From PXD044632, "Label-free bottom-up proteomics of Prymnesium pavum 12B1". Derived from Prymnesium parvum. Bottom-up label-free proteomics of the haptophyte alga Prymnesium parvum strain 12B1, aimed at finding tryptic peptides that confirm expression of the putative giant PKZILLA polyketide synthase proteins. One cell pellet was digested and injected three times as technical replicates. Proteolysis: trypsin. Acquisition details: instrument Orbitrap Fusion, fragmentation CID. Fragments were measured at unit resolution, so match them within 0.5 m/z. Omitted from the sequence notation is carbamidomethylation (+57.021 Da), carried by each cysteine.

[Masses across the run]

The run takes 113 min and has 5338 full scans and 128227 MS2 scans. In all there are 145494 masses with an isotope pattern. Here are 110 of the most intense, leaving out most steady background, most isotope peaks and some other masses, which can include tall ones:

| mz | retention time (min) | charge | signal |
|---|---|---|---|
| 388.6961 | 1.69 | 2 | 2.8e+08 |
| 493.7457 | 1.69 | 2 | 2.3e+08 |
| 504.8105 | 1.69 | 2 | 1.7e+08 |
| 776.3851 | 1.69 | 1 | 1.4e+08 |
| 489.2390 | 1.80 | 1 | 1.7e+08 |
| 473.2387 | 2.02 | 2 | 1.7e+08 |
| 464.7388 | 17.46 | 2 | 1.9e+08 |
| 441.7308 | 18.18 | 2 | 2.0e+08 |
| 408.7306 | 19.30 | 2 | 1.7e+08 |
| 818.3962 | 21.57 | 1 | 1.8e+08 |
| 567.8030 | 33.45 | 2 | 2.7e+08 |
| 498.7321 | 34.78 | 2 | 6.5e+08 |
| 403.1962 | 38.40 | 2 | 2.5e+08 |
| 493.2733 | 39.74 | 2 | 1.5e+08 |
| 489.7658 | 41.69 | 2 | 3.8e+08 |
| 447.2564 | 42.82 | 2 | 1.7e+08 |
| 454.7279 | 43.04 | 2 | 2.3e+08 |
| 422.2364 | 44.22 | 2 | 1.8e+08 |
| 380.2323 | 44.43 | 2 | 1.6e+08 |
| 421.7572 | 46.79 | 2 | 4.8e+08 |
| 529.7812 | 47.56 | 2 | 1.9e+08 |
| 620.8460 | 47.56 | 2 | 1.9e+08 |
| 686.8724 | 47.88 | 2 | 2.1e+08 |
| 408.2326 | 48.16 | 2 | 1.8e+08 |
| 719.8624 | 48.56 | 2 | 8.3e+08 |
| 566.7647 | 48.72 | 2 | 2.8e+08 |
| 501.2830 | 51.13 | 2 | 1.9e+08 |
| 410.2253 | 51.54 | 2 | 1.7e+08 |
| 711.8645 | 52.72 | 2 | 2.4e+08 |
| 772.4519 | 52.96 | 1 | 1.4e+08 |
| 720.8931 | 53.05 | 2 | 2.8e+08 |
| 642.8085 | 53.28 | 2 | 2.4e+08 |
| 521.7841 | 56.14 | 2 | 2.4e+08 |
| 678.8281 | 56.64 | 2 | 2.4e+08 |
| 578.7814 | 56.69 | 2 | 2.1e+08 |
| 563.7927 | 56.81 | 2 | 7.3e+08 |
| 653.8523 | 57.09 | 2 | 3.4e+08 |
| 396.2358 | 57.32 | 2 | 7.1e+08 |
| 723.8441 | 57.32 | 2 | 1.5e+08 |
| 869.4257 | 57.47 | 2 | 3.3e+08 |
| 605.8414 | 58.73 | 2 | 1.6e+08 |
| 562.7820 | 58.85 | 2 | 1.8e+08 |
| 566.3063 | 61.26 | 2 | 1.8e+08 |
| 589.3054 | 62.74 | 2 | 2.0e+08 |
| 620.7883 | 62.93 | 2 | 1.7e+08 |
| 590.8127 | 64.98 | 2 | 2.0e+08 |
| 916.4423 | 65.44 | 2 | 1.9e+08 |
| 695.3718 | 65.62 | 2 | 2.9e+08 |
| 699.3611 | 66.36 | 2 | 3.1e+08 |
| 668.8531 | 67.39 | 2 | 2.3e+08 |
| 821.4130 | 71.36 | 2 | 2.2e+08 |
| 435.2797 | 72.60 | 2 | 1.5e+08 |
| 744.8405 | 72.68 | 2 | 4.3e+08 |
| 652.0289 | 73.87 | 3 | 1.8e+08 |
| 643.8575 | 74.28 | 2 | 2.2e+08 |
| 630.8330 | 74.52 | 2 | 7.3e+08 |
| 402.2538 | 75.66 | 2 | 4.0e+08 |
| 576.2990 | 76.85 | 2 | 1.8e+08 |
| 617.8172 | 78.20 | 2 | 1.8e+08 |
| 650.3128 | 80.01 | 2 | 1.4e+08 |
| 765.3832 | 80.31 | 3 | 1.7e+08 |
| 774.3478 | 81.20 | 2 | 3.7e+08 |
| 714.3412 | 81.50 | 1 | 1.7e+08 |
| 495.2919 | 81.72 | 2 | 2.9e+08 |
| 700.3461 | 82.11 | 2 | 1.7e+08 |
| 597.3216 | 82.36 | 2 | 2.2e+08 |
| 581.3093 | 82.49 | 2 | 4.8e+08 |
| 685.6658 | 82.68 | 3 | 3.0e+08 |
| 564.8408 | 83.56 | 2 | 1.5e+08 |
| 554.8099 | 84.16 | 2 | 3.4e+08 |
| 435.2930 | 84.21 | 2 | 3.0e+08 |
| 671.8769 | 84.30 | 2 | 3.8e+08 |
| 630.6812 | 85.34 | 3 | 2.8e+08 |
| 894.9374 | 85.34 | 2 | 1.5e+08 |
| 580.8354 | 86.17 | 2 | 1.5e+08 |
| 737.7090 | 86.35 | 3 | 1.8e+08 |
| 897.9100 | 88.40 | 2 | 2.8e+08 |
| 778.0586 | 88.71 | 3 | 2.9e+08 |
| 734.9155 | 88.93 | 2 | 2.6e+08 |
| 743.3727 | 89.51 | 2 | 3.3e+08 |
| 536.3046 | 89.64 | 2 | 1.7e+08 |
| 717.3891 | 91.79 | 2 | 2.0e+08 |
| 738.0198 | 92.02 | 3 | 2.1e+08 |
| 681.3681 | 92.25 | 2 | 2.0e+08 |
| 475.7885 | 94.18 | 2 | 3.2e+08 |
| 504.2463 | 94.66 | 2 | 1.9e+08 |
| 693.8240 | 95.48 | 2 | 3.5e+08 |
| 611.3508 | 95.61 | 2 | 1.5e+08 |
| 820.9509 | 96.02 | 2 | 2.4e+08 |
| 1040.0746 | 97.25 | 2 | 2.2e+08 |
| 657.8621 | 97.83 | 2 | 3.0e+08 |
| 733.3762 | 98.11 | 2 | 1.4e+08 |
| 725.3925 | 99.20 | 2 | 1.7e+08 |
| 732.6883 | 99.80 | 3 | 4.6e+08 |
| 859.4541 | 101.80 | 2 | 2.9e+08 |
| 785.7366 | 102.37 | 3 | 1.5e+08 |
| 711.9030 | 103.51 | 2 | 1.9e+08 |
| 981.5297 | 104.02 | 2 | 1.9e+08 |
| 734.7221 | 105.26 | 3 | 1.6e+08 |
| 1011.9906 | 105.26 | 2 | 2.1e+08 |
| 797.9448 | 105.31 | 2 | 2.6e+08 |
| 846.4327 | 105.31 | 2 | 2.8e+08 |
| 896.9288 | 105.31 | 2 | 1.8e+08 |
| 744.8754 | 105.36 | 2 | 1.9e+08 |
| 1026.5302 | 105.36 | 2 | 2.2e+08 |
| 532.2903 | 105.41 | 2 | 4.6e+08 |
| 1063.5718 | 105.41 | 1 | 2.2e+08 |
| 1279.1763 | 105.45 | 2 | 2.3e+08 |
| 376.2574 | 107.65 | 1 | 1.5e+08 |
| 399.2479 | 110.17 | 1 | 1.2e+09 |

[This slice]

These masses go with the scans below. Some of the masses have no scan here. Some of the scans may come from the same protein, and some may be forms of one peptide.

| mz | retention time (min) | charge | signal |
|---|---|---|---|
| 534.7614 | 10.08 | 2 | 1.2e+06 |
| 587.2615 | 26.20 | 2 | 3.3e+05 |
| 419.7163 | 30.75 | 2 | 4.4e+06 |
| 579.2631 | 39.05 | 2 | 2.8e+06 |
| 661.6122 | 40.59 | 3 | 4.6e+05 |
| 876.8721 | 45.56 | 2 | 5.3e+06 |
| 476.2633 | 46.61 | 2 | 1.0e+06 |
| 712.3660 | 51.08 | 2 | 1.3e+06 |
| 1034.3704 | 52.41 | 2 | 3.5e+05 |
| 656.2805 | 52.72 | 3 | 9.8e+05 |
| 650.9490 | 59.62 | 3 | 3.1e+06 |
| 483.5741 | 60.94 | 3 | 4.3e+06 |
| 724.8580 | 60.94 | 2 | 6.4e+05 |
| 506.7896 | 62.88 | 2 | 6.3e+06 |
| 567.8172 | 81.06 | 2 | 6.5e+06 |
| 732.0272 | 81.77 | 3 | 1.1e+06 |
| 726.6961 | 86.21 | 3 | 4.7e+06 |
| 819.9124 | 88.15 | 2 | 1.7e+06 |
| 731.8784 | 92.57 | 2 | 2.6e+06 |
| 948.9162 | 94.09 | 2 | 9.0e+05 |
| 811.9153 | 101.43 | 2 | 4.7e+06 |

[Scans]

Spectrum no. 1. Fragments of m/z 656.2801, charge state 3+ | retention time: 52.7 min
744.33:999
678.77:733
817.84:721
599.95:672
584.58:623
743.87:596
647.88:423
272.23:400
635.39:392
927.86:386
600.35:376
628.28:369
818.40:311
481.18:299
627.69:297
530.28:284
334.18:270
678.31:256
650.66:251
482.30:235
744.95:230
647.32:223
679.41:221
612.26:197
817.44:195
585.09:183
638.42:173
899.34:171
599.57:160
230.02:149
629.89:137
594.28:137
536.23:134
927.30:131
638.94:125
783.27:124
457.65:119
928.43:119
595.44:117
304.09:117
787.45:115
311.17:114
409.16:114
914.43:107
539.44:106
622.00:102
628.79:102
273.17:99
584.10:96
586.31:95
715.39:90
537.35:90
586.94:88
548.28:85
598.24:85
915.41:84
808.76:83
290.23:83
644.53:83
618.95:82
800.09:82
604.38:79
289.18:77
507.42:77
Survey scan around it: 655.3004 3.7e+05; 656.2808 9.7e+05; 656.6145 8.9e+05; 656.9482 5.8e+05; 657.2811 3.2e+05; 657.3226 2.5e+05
Matches:
* LGYM[Oxidation]MTSPGVCCGQHPR, very likely, 95%
Protein: Uncharacterized protein (AB1Y20_006305, A0AB34J4A6)
Marked peaks:
  817.84 y14^2
  599.95 y15^3
  584.58 y10^2
  743.87 y13^2
  272.23 y2
  927.86 y16^2
  628.28 y11^2
  481.18 b4
  334.18 b3
  678.31 y12^2 or b12-H2O^2
  612.26 b5
  594.28 y5
  409.16 y3
  914.43 y7
  507.42 y8^2

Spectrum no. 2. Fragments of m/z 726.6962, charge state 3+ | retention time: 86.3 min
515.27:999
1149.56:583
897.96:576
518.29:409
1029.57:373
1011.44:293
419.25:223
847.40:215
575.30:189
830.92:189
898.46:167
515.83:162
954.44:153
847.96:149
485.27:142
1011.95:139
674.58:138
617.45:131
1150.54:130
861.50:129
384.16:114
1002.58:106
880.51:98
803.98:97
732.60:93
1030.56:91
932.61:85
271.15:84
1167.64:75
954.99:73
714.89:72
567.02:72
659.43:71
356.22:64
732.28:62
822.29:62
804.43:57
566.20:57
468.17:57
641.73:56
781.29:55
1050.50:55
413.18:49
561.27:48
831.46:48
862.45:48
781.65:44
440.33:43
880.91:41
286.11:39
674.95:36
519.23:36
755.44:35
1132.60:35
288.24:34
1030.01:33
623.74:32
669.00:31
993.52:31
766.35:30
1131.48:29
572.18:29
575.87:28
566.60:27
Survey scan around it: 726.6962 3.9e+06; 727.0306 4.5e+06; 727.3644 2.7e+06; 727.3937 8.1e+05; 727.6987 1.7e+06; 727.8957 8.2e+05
Matches:
* GVNLTSPHEDVPAEDVVMLR, near certain, 99%
Protein: inorganic diphosphatase (AB1Y20_020116, A0AB34JWA3)
Marked peaks:
  515.27 y9^2
  1149.56 b11
  897.96 y16^2
  518.29 y4
  1029.57 y9
  419.25 y3
  847.40 y15^2
  575.30 b11^2
  830.92 b16^2
  954.44 y17^2
  485.27 b5
  1011.95 y18^2
  617.45 y5
  1150.54 b11 M+1
  861.50 y7
  384.16 b4
  1002.58 b19^2 or y18-H2O^2
  880.51 b17^2
  803.98 y14^2
  732.60 y6
  932.61 y8
  271.15 b3
  714.89 b14-H2O^2
  659.43 b13^2
  356.22 a4
  781.29 b15^2
  1050.50 b10
  862.45 y7 M+1
  519.23 y4 M+1
  755.44 y13^2
  288.24 y2
  623.74 b12^2
  993.52 b19-H2O^2
  572.18 b6

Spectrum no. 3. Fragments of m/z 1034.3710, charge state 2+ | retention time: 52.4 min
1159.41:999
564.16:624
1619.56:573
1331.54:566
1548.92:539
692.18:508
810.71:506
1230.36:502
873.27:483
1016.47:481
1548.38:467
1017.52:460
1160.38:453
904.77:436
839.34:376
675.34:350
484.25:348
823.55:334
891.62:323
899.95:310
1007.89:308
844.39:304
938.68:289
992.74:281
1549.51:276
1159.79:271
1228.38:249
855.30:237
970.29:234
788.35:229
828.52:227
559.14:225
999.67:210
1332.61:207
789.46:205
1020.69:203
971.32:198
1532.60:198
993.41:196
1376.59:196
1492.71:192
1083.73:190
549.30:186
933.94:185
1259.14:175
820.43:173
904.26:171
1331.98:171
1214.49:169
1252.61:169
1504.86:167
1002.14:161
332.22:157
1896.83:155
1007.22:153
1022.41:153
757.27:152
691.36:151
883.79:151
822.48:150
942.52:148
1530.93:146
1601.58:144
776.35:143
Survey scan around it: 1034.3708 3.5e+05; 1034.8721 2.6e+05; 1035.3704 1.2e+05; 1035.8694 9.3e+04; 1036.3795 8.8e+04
Matches:
* EMTSAGCTACCFQNDCR, near certain, 99%
Protein: Uncharacterized protein (AB1Y20_006305, A0AB34J4A6)
Marked peaks:
  1159.41 y8
  564.16 y4
  1619.56 y13
  1331.54 y10
  692.18 y5
  810.71 y13^2
  1230.36 y9
  1548.38 y12
  904.77 y15^2
  839.34 y6
  970.29 y16^2
  559.14 b6-H2O
  1376.59 b12
  549.30 a6
  820.43 b8-H2O
  1601.58 b14-NH3 or y13-H2O

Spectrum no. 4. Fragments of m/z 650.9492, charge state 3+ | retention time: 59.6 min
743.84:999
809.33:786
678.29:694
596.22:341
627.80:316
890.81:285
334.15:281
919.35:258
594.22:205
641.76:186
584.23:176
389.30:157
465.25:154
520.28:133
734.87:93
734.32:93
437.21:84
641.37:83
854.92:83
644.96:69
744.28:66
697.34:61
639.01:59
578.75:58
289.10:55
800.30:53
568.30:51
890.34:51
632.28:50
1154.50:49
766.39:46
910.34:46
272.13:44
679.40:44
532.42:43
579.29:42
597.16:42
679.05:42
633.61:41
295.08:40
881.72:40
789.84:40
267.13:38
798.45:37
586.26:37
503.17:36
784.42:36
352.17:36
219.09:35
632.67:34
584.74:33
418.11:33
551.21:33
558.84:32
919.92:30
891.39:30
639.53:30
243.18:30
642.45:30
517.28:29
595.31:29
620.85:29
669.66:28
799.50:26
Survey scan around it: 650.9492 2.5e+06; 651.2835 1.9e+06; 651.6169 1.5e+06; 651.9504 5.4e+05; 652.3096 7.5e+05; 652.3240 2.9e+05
Relative to scan 1, this peptide measures about 15.99 Da lighter. Shared peaks include scan 1's b3, y2, y5, y10^2, y11^2 and y13^2. Moved by the same mass: scan 1's b4 to 465.25, b5 to 596.22.
Matches:
* LGYMMTSPGVCCGQHPR, near certain, 99%
Protein: Uncharacterized protein (AB1Y20_006305, A0AB34J4A6)
Marked peaks:
  743.84 y13^2
  809.33 y14^2
  678.29 y12^2
  596.22 b5
  627.80 y11^2
  890.81 y15^2
  334.15 b3
  919.35 y16^2
  594.22 y5
  584.23 y10^2
  465.25 b4
  520.28 y4-NH3
  734.87 y13-H2O^2
  437.21 a4
  697.34 b6
  766.39 b7-H2O
  272.13 y2
  597.16 b5 M+1
  784.42 b7
  595.31 y5 M+1

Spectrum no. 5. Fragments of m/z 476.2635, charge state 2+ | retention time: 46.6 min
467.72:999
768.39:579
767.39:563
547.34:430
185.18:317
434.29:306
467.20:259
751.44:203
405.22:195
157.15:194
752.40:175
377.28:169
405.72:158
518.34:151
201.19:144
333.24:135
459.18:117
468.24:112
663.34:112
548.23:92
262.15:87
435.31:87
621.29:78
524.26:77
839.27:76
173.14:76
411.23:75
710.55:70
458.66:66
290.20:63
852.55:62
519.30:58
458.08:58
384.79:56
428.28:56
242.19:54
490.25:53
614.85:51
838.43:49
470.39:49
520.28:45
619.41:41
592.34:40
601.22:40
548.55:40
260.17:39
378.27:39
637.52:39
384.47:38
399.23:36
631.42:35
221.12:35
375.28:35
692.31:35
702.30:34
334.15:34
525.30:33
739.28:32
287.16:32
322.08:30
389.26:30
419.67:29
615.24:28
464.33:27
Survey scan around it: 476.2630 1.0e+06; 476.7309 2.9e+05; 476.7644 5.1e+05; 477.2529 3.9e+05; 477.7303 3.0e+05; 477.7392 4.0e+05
Matches:
* LAGYLTASR, near certain, 99%
Protein: ATP phosphoribosyltransferase (AB1Y20_020429, A0AB34JV81)
Marked peaks:
  467.72 precursor-H2O^2
  767.39 y7
  547.34 y5
  185.18 b2
  434.29 y4
  405.22 b4
  157.15 a2 or y1-H2O
  377.28 a4
  518.34 b5
  333.24 y3
  548.23 y5 M+1
  262.15 y2
  435.31 y4 M+1
  519.30 b5 M+1
  242.19 b3
  838.43 y8
  619.41 b6
  692.31 y6-H2O

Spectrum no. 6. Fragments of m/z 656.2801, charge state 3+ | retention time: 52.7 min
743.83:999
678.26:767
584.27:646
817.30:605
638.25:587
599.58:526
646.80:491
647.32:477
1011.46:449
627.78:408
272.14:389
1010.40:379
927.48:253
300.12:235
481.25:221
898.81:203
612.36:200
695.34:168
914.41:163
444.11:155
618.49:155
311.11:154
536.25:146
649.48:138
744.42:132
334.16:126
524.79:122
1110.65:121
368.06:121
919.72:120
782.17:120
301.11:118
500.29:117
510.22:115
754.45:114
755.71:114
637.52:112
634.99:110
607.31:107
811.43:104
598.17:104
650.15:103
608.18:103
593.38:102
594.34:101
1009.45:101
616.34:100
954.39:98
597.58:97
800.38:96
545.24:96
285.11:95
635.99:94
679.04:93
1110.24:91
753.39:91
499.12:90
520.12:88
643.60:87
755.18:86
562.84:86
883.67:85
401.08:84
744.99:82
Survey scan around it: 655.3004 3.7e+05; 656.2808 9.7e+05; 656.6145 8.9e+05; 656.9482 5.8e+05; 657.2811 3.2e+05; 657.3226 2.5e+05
Same precursor as scan 1 and at about the same time. Shared peaks include scan 1's b5, y2, y7, y10^2, y11^2, y13^2, y15^3 and y16^2.
Matches:
* LGYM[Oxidation]MTSPGVCCGQHPR, near certain, 98%
Protein: Uncharacterized protein (AB1Y20_006305, A0AB34J4A6)
Marked peaks:
  743.83 y13^2
  678.26 y12^2 or b12-H2O^2
  584.27 y10^2
  817.30 y14^2
  599.58 y15^3
  627.78 y11^2
  272.14 y2
  927.48 y16^2
  481.25 b4
  898.81 y15^2
  612.36 b5
  695.34 b6-H2O
  914.41 y7
  334.16 b3
  754.45 y6
  607.31 b11^2
  954.39 b9
  800.38 b7

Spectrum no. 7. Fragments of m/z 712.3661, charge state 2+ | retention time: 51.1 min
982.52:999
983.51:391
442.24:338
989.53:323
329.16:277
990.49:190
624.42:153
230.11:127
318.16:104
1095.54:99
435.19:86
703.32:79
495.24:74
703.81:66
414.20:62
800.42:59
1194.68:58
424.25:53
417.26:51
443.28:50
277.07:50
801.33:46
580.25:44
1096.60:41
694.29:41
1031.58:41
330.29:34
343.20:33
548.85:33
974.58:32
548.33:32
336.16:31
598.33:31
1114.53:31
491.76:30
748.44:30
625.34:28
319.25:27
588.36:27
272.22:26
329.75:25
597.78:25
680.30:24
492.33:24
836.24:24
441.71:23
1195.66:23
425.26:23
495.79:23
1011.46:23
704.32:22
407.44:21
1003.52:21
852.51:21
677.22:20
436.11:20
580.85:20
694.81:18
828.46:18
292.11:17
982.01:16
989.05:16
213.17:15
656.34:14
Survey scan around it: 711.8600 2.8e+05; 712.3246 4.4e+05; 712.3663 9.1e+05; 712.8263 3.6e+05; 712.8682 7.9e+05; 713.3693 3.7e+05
Matches:
* TQVLPGGM[Oxidation]PPSAPR, near certain, 99%
Protein: inorganic diphosphatase (AB1Y20_020116, A0AB34JWA3)
Marked peaks:
  982.52 y10
  983.51 y10 M+1
  442.24 b4
  329.16 b3
  624.42 y6
  230.11 b2
  1095.54 y11
  414.20 a4
  800.42 b8
  1194.68 y12
  424.25 b4-H2O
  1096.60 y11 M+1
  343.20 y3
  548.33 y11^2
  491.76 y10^2
  272.22 y2
  597.78 y12^2
  1195.66 y12 M+1
  213.17 b2-NH3

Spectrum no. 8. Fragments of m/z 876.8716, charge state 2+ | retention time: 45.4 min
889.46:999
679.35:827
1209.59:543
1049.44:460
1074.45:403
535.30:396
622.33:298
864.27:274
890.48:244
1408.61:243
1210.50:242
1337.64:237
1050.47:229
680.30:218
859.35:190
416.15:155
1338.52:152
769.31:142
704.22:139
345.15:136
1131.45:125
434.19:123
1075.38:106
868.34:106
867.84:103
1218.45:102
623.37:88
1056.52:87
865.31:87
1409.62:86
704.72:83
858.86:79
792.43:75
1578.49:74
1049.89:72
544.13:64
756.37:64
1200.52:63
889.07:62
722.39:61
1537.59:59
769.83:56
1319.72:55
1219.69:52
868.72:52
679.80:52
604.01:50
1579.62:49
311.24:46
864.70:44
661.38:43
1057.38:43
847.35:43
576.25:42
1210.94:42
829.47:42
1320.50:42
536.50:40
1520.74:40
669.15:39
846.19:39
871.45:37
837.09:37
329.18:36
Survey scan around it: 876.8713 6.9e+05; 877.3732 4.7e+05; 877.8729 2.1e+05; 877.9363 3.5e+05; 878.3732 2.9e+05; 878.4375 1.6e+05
Matches:
* SQEAQCCPLGSTCVR, near certain, 99%
Protein: Uncharacterized protein (AB1Y20_006305, A0AB34J4A6)
Marked peaks:
  889.46 y8
  679.35 y6
  1209.59 y10
  1049.44 y9
  1074.45 b9
  535.30 y4
  622.33 y5
  864.27 b7
  890.48 y8 M+1
  1408.61 y12
  1210.50 y10 M+1
  1337.64 y11
  416.15 b4
  1338.52 y11 M+1
  769.31 y13^2
  704.22 b6
  345.15 b3
  1131.45 b10
  434.19 y3
  1075.38 b9 M+1
  867.84 precursor-H2O^2
  1218.45 b11
  623.37 y5 M+1
  1056.52 b9-H2O
  1409.62 y12 M+1
  704.72 y12^2
  792.43 y7
  544.13 b5
  1200.52 b11-H2O
  1537.59 y13
  661.38 y6-H2O
  847.35 b7-NH3
  536.50 y4 M+1
  1520.74 y13-NH3
  846.19 b7-H2O
  871.45 y8-H2O

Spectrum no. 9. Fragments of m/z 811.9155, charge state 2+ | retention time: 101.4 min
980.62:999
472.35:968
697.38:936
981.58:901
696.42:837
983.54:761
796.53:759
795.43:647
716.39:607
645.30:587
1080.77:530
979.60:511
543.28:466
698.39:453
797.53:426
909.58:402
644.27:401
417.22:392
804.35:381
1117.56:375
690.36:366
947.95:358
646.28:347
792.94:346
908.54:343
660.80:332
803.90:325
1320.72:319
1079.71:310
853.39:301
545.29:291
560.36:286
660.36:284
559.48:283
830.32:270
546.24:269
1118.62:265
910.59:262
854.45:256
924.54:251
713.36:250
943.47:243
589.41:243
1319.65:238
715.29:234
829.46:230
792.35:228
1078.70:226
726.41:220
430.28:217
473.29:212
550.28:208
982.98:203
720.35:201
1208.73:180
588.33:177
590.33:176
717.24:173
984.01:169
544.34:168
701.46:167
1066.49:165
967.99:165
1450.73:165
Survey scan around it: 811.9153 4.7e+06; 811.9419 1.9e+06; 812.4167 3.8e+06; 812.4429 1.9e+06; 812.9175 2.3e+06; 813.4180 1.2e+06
Matches:
* [Acetyl]-MNEQVALVHEALAR, near certain, 98%
Protein: inorganic diphosphatase (AB1Y20_020116, A0AB34JWA3)
Marked peaks:
  697.38 b6-H2O
  696.42 y6
  795.43 y7
  979.60 y9
  698.39 b6-H2O M+1
  644.27 b5
  417.22 b3
  908.54 y8
  545.29 b4
  559.48 y5
  715.29 b6
  1078.70 y10
  430.28 y4

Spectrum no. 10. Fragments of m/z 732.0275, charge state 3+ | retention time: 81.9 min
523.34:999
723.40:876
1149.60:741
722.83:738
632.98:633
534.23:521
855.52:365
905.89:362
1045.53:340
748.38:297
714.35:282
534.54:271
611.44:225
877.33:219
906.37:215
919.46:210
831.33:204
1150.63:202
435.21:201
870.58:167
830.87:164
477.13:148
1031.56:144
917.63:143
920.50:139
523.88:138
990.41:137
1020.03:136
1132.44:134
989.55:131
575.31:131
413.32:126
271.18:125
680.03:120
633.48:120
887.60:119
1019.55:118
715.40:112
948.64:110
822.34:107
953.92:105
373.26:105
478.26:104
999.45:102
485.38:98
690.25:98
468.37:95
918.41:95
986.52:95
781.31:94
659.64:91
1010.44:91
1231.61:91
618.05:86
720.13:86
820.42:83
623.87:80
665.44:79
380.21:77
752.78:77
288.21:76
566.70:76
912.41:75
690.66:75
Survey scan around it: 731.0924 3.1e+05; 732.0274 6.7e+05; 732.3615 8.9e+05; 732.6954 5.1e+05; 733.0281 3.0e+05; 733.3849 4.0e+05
Against scan 2, the neutral mass is about 15.99 Da heavier. Recurring here: scan 2's b5, b11, b11^2, b12^2, b13^2, b15^2, b16^2 and y2. Moved by the same mass: scan 2's y3 to 435.21, y4 to 534.23, y5 to 633.48, y6 to 748.38, y7 to 877.33.
Matches:
* GVNLTSPHEDVPAEDVVM[Oxidation]LR, near certain, 99%
Protein: inorganic diphosphatase (AB1Y20_020116, A0AB34JWA3)
Marked peaks:
  523.34 y9^2
  1149.60 b11
  534.23 y4
  855.52 y15^2
  905.89 y16^2
  1045.53 y9
  748.38 y6
  877.33 y7
  831.33 b16^2
  1150.63 b11 M+1
  435.21 y3
  575.31 b11^2
  271.18 b3 or y2-NH3
  633.48 y5
  1019.55 y18^2
  948.64 y8
  485.38 b5
  468.37 b9^2 or b5-NH3
  781.31 b15^2
  659.64 b13^2
  1010.44 b19^2 or y18-H2O^2
  623.87 b12^2
  288.21 y2

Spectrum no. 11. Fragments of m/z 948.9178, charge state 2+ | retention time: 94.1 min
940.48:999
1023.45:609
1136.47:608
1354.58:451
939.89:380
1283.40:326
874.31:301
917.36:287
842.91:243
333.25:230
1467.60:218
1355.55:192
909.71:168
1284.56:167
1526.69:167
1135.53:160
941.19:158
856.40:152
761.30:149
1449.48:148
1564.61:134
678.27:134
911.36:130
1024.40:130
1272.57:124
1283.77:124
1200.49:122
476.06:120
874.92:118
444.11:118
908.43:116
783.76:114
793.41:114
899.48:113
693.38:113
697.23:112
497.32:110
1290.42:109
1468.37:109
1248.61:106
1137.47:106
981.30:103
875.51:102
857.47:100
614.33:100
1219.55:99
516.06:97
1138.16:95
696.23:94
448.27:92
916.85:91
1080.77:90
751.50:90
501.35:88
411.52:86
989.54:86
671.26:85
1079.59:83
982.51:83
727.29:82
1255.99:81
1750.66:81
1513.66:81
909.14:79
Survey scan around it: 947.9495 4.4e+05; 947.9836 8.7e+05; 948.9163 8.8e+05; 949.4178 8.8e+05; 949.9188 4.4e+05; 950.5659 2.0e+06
Matches:
* VLGCLAM[Oxidation]IDDDETDWK, near certain, 99%
Protein: inorganic diphosphatase (AB1Y20_020116, A0AB34JWA3)
Marked peaks:
  1023.45 y8
  1136.47 y9
  1354.58 y11
  939.89 precursor-H2O^2
  1283.40 y10
  874.31 b8
  842.91 y14^2
  333.25 y2
  1467.60 y12
  1355.55 y11 M+1
  856.40 b8-H2O
  761.30 b7
  1449.48 b13 or y12-H2O
  1564.61 b14
  678.27 y5
  1024.40 y8 M+1
  908.43 y7
  793.41 y6
  899.48 y15^2
  1137.47 y9 M+1
  857.47 b8-H2O M+1
  614.33 b6
  1219.55 b11
  448.27 y3
  989.54 b9
  1750.66 b15

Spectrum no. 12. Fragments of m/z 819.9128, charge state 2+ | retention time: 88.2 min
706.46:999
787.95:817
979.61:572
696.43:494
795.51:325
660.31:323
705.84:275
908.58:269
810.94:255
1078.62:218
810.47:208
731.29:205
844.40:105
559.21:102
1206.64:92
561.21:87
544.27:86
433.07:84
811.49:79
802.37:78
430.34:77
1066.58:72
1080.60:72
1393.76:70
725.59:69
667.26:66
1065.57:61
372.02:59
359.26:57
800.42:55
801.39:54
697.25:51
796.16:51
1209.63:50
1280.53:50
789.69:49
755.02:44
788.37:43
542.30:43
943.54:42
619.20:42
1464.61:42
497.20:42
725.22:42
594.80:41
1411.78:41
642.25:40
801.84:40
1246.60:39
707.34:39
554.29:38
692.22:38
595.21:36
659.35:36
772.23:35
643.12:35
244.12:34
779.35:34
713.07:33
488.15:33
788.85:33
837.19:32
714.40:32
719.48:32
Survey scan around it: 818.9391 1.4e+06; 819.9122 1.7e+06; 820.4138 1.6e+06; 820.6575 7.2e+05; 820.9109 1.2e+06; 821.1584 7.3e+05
Compared with scan 9, the neutral mass is about 15.99 Da heavier. Recurring here: that scan's y4, y5, y6, y7, y8, y9 and y10. Moved by the same mass: that scan's b3 to 433.07, b4 to 561.21, b5 to 660.31, b6 to 731.29.
Matches:
* [Acetyl]-M[Oxidation]NEQVALVHEALAR, near certain, 99%
Protein: inorganic diphosphatase (AB1Y20_020116, A0AB34JWA3)
Marked peaks:
  979.61 y9
  696.43 y6
  795.51 y7
  660.31 b5
  908.58 y8
  810.94 precursor-H2O^2
  1078.62 y10
  731.29 b6
  844.40 b7
  559.21 y5
  1206.64 y11
  561.21 b4
  544.27 b4-NH3
  433.07 b3
  430.34 y4
  1080.60 b9
  1393.76 b12
  725.59 y13^2
  359.26 y3
  697.25 y6 M+1
  1209.63 b10
  1280.53 b11
  542.30 y5-NH3
  943.54 b8
  1464.61 b13
  642.25 b5-H2O
  714.40 b6-NH3

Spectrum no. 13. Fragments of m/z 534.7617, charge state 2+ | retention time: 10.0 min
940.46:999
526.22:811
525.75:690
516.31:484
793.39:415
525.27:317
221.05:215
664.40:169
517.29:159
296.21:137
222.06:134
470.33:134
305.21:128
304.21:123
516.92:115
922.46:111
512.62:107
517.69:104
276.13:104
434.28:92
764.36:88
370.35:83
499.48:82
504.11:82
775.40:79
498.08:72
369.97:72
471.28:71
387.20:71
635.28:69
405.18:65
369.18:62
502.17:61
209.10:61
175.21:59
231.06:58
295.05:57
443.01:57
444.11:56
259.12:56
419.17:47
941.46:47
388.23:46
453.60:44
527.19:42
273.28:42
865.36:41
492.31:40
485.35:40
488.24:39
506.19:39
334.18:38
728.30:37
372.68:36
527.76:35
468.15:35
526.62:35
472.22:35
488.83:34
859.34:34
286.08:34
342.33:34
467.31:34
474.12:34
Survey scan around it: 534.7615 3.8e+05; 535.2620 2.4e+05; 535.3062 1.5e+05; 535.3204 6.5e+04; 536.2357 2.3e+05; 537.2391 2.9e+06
Matches:
* KFETEETGK, near certain, 99%
Protein: ATP phosphoribosyltransferase (AB1Y20_020429, A0AB34JV81)
Marked peaks:
  940.46 y8
  526.22 precursor-H2O^2
  793.39 y7
  664.40 y6
  305.21 y3
  922.46 b8
  276.13 b2
  434.28 y4
  764.36 b6
  775.40 y7-H2O
  387.20 b3-H2O
  635.28 b5
  405.18 b3
  259.12 b2-NH3
  941.46 y8 M+1
  865.36 b7
  488.24 b4-H2O

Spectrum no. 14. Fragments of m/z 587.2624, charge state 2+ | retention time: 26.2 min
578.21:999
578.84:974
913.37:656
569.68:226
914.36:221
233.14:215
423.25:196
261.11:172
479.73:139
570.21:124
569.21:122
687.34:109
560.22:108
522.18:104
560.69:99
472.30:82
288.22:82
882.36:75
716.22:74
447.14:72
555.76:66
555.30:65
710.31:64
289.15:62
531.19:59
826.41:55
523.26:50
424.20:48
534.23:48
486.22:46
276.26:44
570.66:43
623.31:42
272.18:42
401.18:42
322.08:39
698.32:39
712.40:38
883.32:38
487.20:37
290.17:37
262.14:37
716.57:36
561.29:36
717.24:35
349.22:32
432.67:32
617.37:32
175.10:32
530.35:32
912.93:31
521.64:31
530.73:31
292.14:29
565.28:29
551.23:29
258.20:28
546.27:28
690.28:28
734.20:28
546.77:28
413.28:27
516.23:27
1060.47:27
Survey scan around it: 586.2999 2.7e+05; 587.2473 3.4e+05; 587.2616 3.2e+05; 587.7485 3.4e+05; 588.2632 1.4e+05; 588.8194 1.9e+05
Matches:
* QYGDSTVTM[Oxidation]R, near certain, 99%
Protein: inorganic diphosphatase (AB1Y20_020116, A0AB34JWA3)
Marked peaks:
  578.21 precursor-H2O^2
  423.25 y3
  522.18 y4
  882.36 y8
  447.14 b4-NH3
  710.31 y6
  424.20 y3 M+1
  534.23 b5-NH3
  623.31 y5
  322.08 y2
  883.32 y8 M+1
  349.22 b3
  175.10 y1
  292.14 b2
  551.23 b5
  734.20 b7-NH3

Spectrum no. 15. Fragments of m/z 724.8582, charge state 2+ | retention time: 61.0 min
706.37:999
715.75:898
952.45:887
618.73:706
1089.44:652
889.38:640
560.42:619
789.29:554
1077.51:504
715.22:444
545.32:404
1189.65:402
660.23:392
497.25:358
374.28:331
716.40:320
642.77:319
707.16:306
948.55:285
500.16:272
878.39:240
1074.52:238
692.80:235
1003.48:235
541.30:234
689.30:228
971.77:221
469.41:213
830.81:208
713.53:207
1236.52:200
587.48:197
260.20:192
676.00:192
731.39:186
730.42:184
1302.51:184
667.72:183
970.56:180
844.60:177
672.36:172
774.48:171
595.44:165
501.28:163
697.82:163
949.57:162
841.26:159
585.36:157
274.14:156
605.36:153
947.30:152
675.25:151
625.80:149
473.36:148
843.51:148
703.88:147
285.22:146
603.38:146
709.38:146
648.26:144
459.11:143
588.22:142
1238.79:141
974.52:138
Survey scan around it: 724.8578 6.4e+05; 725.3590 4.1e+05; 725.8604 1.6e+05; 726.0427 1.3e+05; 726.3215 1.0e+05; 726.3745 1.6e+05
Matches:
* VLFHYNDNGELK, near certain, 99%
Protein: inorganic diphosphatase (AB1Y20_020116, A0AB34JWA3)
Marked peaks:
  715.75 precursor-H2O^2
  952.45 y8
  618.73 y10^2
  1089.44 y9
  889.38 b7
  560.42 y5
  789.29 y7
  545.32 y9^2
  1189.65 b10
  660.23 b5
  497.25 b4
  1003.48 b8
  469.41 a4
  1236.52 y10
  260.20 y2
  1302.51 b11
  774.48 b6
  595.44 b10^2
  675.25 y6

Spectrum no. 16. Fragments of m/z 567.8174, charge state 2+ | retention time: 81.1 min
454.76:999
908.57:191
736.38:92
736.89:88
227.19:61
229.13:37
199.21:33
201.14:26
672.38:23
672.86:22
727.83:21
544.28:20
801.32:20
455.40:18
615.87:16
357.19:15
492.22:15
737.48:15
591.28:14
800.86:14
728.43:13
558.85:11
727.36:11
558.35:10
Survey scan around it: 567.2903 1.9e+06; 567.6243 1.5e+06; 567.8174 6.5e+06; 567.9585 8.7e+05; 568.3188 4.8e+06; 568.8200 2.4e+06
Matches:
* LLPGYVSVMR, very likely, 90%
Protein: inorganic diphosphatase (AB1Y20_020116, A0AB34JWA3)
Marked peaks:
  454.76 y8^2
  908.57 y8
  736.38 y6-H2O
  227.19 b2
  199.21 a2
  544.28 b5
  492.22 y4

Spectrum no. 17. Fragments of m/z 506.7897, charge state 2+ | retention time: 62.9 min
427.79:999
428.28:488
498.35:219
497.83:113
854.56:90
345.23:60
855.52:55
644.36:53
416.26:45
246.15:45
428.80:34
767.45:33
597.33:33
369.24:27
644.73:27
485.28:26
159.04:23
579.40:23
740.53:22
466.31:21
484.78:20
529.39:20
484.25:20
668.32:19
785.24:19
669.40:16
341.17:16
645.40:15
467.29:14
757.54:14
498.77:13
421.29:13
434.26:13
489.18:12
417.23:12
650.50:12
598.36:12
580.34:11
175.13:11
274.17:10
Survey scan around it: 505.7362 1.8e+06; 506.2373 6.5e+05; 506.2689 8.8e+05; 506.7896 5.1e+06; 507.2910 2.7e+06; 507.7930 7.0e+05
Matches:
* GTPIDIAVAR, near certain, 99%
Protein: inorganic diphosphatase (AB1Y20_020116, A0AB34JWA3)
Marked peaks:
  427.79 y8^2
  497.83 precursor-H2O^2
  854.56 y8
  345.23 y3
  855.52 y8 M+1
  644.36 y6
  416.26 y4
  246.15 y2
  767.45 b8
  597.33 b6
  369.24 b4
  159.04 b2
  579.40 b6-H2O
  740.53 y7-NH3
  466.31 b5-H2O
  529.39 y5
  484.25 b5
  668.32 b7
  417.23 y4 M+1
  598.36 b6 M+1
  580.34 b6-H2O M+1
  175.13 y1

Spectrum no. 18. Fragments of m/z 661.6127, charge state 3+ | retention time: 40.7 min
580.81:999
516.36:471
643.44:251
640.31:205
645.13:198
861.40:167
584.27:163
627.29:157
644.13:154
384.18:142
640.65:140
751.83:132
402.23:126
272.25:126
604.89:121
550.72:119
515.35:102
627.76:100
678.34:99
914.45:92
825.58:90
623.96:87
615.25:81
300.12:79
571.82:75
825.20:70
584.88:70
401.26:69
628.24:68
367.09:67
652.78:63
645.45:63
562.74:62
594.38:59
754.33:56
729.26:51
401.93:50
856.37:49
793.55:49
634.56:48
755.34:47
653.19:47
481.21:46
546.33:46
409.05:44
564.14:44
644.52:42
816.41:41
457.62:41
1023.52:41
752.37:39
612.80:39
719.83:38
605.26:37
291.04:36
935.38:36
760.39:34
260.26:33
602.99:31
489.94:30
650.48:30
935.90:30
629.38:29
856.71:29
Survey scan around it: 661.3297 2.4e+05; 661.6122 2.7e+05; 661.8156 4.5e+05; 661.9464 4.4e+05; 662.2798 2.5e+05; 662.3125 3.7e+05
Against scan 1, this peptide measures about 16.00 Da heavier. Shared peaks include scan 1's b4, y2, y5, y7 and y10^2. Moved by the same mass, divided by the ion's charge: scan 1's y13^2 to 751.83, y14^2 to 825.58.
Matches:
* LGYM[Oxidation]M[Oxidation]TSPGVCCGQHPR, near certain, 99%
Protein: Uncharacterized protein (AB1Y20_006305, A0AB34J4A6)
Marked peaks:
  584.27 y10^2
  751.83 y13^2
  272.25 y2
  550.72 y14^3
  627.76 y11^2
  678.34 y12^2
  914.45 y7
  825.58 y14^2
  615.25 b11^2
  594.38 y5
  754.33 y6
  729.26 b6
  856.37 b15^2
  481.21 b4
  816.41 b7

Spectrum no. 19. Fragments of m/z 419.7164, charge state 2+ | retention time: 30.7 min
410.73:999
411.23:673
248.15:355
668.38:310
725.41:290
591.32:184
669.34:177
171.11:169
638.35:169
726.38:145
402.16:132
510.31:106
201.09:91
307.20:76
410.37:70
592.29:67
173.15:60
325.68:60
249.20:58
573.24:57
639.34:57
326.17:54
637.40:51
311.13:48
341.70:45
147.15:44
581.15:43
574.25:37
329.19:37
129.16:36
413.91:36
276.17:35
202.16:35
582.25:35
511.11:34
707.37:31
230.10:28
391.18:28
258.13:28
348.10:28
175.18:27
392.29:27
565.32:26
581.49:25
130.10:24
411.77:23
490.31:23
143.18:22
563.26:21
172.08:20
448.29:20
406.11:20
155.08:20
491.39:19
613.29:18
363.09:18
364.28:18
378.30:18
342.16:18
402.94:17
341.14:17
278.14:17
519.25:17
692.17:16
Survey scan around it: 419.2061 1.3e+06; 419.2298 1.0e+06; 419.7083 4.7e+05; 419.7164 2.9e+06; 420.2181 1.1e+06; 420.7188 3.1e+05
Matches:
* IGSAFDTK, near certain, 99%
Protein: inorganic diphosphatase (AB1Y20_020116, A0AB34JWA3)
Marked peaks:
  410.73 precursor-H2O^2
  248.15 y2
  668.38 y6
  725.41 y7
  591.32 b6
  669.34 y6 M+1
  171.11 b2
  726.38 y7 M+1
  510.31 y4
  592.29 b6 M+1
  573.24 b6-H2O
  311.13 b4-H2O
  147.15 y1
  329.19 b4
  129.16 y1-H2O
  707.37 y7-H2O
  258.13 b3
  143.18 a2
  448.29 a5

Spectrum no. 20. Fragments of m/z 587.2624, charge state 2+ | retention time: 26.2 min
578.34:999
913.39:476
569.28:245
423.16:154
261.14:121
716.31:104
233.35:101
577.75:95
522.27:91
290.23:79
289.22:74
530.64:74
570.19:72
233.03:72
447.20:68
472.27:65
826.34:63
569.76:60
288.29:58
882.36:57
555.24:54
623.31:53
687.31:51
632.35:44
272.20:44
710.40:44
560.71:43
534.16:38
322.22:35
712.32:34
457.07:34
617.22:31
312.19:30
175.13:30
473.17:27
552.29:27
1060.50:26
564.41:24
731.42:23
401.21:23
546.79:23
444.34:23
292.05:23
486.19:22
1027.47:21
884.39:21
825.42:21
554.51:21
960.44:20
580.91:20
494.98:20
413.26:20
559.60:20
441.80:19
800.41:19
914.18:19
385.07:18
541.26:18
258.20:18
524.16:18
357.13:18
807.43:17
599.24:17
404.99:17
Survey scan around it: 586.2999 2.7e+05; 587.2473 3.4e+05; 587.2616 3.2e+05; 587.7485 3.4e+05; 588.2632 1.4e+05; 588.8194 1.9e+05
Same precursor as scan 14 and at about the same time. Recurring here: scan 14's b2, y1, y2, y3, y4, y5, y6 and y8.
Matches:
* QYGDSTVTM[Oxidation]R, near certain, 99%
Protein: inorganic diphosphatase (AB1Y20_020116, A0AB34JWA3)
Marked peaks:
  578.34 precursor-H2O^2
  423.16 y3
  522.27 y4
  447.20 b4-NH3
  882.36 y8
  623.31 y5
  710.40 y6
  534.16 b5-NH3
  322.22 y2
  312.19 y5^2
  175.13 y1
  292.05 b2
  1027.47 y9-H2O
  825.42 y7
  413.26 y7^2

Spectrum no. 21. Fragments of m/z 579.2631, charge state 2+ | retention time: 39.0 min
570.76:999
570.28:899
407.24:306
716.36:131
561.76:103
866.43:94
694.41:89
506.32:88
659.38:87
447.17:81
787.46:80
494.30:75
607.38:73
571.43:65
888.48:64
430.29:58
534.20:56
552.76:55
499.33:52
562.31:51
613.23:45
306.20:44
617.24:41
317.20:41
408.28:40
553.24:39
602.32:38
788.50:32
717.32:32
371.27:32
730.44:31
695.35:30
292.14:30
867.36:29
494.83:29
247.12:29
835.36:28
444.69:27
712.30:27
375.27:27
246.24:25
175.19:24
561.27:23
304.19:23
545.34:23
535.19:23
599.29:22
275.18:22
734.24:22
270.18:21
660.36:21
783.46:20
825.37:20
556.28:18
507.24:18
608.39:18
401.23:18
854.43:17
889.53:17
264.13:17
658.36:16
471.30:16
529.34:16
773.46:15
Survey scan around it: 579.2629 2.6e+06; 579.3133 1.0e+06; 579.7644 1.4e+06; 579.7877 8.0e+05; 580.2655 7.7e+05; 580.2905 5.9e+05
Relative to scan 14, the neutral mass is about 16.00 Da lighter. Shared peaks include that scan's b2 and y1. Shifted by that mass: scan 14's y2 to 306.20, y3 to 407.24, y4 to 506.32, y5 to 607.38, y6 to 694.41.
Matches:
* QYGDSTVTMR, near certain, 99%
Protein: inorganic diphosphatase (AB1Y20_020116, A0AB34JWA3)
Marked peaks:
  570.76 precursor-H2O^2
  407.24 y3
  866.43 y8
  694.41 y6
  506.32 y4
  447.17 b4-NH3
  607.38 y5
  534.20 b5-NH3
  306.20 y2
  408.28 y3 M+1
  695.35 y6 M+1
  292.14 b2
  867.36 y8 M+1
  835.36 b8-NH3
  175.19 y1
  304.19 y5^2
  535.19 b5-NH3 M+1
  275.18 b2-NH3
  734.24 b7-NH3
  507.24 y4 M+1
  608.39 y5 M+1
  264.13 a2

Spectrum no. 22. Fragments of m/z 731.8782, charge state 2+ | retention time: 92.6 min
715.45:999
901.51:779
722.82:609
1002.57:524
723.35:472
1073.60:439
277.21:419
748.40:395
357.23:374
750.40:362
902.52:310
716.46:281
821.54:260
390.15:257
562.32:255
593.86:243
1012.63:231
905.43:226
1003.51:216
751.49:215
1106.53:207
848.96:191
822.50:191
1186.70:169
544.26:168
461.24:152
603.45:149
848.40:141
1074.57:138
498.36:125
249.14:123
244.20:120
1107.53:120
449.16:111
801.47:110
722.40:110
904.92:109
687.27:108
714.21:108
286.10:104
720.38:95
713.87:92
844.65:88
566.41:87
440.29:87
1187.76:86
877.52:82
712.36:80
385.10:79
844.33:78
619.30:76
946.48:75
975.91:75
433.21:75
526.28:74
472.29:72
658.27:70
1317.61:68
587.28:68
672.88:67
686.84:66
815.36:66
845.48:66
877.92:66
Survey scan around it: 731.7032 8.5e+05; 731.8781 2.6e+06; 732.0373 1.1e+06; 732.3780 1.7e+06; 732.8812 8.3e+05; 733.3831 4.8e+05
Matches:
* FEIATGEPFNPIK, near certain, 99%
Protein: inorganic diphosphatase (AB1Y20_020116, A0AB34JWA3)
Marked peaks:
  715.45 y6
  901.51 y8
  722.82 precursor-H2O^2
  1002.57 y9
  1073.60 y10
  277.21 b2
  748.40 b7
  357.23 y3
  902.52 y8 M+1
  716.46 y6 M+1
  390.15 b3
  562.32 b5
  593.86 y11^2
  1003.51 y9 M+1
  1106.53 b10
  1186.70 y11
  544.26 b5-H2O
  461.24 b4
  1074.57 y10 M+1
  249.14 a2
  1107.53 b10 M+1
  720.38 a7
  1187.76 y11 M+1
  619.30 b6
  433.21 a4
  658.27 y12^2
  845.48 b8

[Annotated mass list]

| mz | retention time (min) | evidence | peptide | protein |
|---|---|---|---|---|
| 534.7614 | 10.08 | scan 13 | KFETEETGK | ATP phosphoribosyltransferase (A0AB34JV81) |
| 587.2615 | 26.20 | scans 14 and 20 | QYGDSTVTM[Oxidation]R | inorganic diphosphatase (A0AB34JWA3) |
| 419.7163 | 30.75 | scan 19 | IGSAFDTK | inorganic diphosphatase (A0AB34JWA3) |
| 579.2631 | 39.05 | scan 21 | QYGDSTVTMR | inorganic diphosphatase (A0AB34JWA3) |
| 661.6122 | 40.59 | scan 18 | LGYM[Oxidation]M[Oxidation]TSPGVCCGQHPR | Uncharacterized protein (A0AB34J4A6) |
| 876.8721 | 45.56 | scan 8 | SQEAQCCPLGSTCVR | Uncharacterized protein (A0AB34J4A6) |
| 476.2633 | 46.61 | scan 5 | LAGYLTASR | ATP phosphoribosyltransferase (A0AB34JV81) |
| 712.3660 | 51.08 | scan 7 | TQVLPGGM[Oxidation]PPSAPR | inorganic diphosphatase (A0AB34JWA3) |
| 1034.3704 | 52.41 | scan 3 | EMTSAGCTACCFQNDCR | Uncharacterized protein (A0AB34J4A6) |
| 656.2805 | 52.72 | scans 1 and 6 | LGYM[Oxidation]MTSPGVCCGQHPR | Uncharacterized protein (A0AB34J4A6) |
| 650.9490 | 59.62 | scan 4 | LGYMMTSPGVCCGQHPR | Uncharacterized protein (A0AB34J4A6) |
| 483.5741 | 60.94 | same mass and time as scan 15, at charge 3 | VLFHYNDNGELK | inorganic diphosphatase (A0AB34JWA3) |
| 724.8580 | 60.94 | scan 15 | VLFHYNDNGELK | inorganic diphosphatase (A0AB34JWA3) |
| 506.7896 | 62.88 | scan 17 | GTPIDIAVAR | inorganic diphosphatase (A0AB34JWA3) |
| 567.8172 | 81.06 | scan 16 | LLPGYVSVMR | inorganic diphosphatase (A0AB34JWA3) |
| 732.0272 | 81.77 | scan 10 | GVNLTSPHEDVPAEDVVM[Oxidation]LR | inorganic diphosphatase (A0AB34JWA3) |
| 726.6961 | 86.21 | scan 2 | GVNLTSPHEDVPAEDVVMLR | inorganic diphosphatase (A0AB34JWA3) |
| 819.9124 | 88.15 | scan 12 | [Acetyl]-M[Oxidation]NEQVALVHEALAR | inorganic diphosphatase (A0AB34JWA3) |
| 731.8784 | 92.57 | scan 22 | FEIATGEPFNPIK | inorganic diphosphatase (A0AB34JWA3) |
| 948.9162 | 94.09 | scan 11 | VLGCLAM[Oxidation]IDDDETDWK | inorganic diphosphatase (A0AB34JWA3) |
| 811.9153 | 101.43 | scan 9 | [Acetyl]-MNEQVALVHEALAR | inorganic diphosphatase (A0AB34JWA3) |

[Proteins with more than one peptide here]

- Scans 1, 3, 4, 6, 8 and 18: 3 peptides of Uncharacterized protein (AB1Y20_006305, A0AB34J4A6). These scans cover residues 30-78 of its 232 residues.
- Scans 2, 7, 9, 10, 11, 12, 14, 15, 16, 17, 19, 20, 21 and 22: 10 peptides of inorganic diphosphatase (AB1Y20_020116, A0AB34JWA3). These scans cover residues 1-14, 22-55, 128-147, 234-241, 258-269, 300-312, 378-393 and 416-425 of its 476 residues.
- Scans 5 and 13: 2 peptides of ATP phosphoribosyltransferase (AB1Y20_020429, A0AB34JV81). These scans cover residues 178-186 and 255-263 of its 338 residues.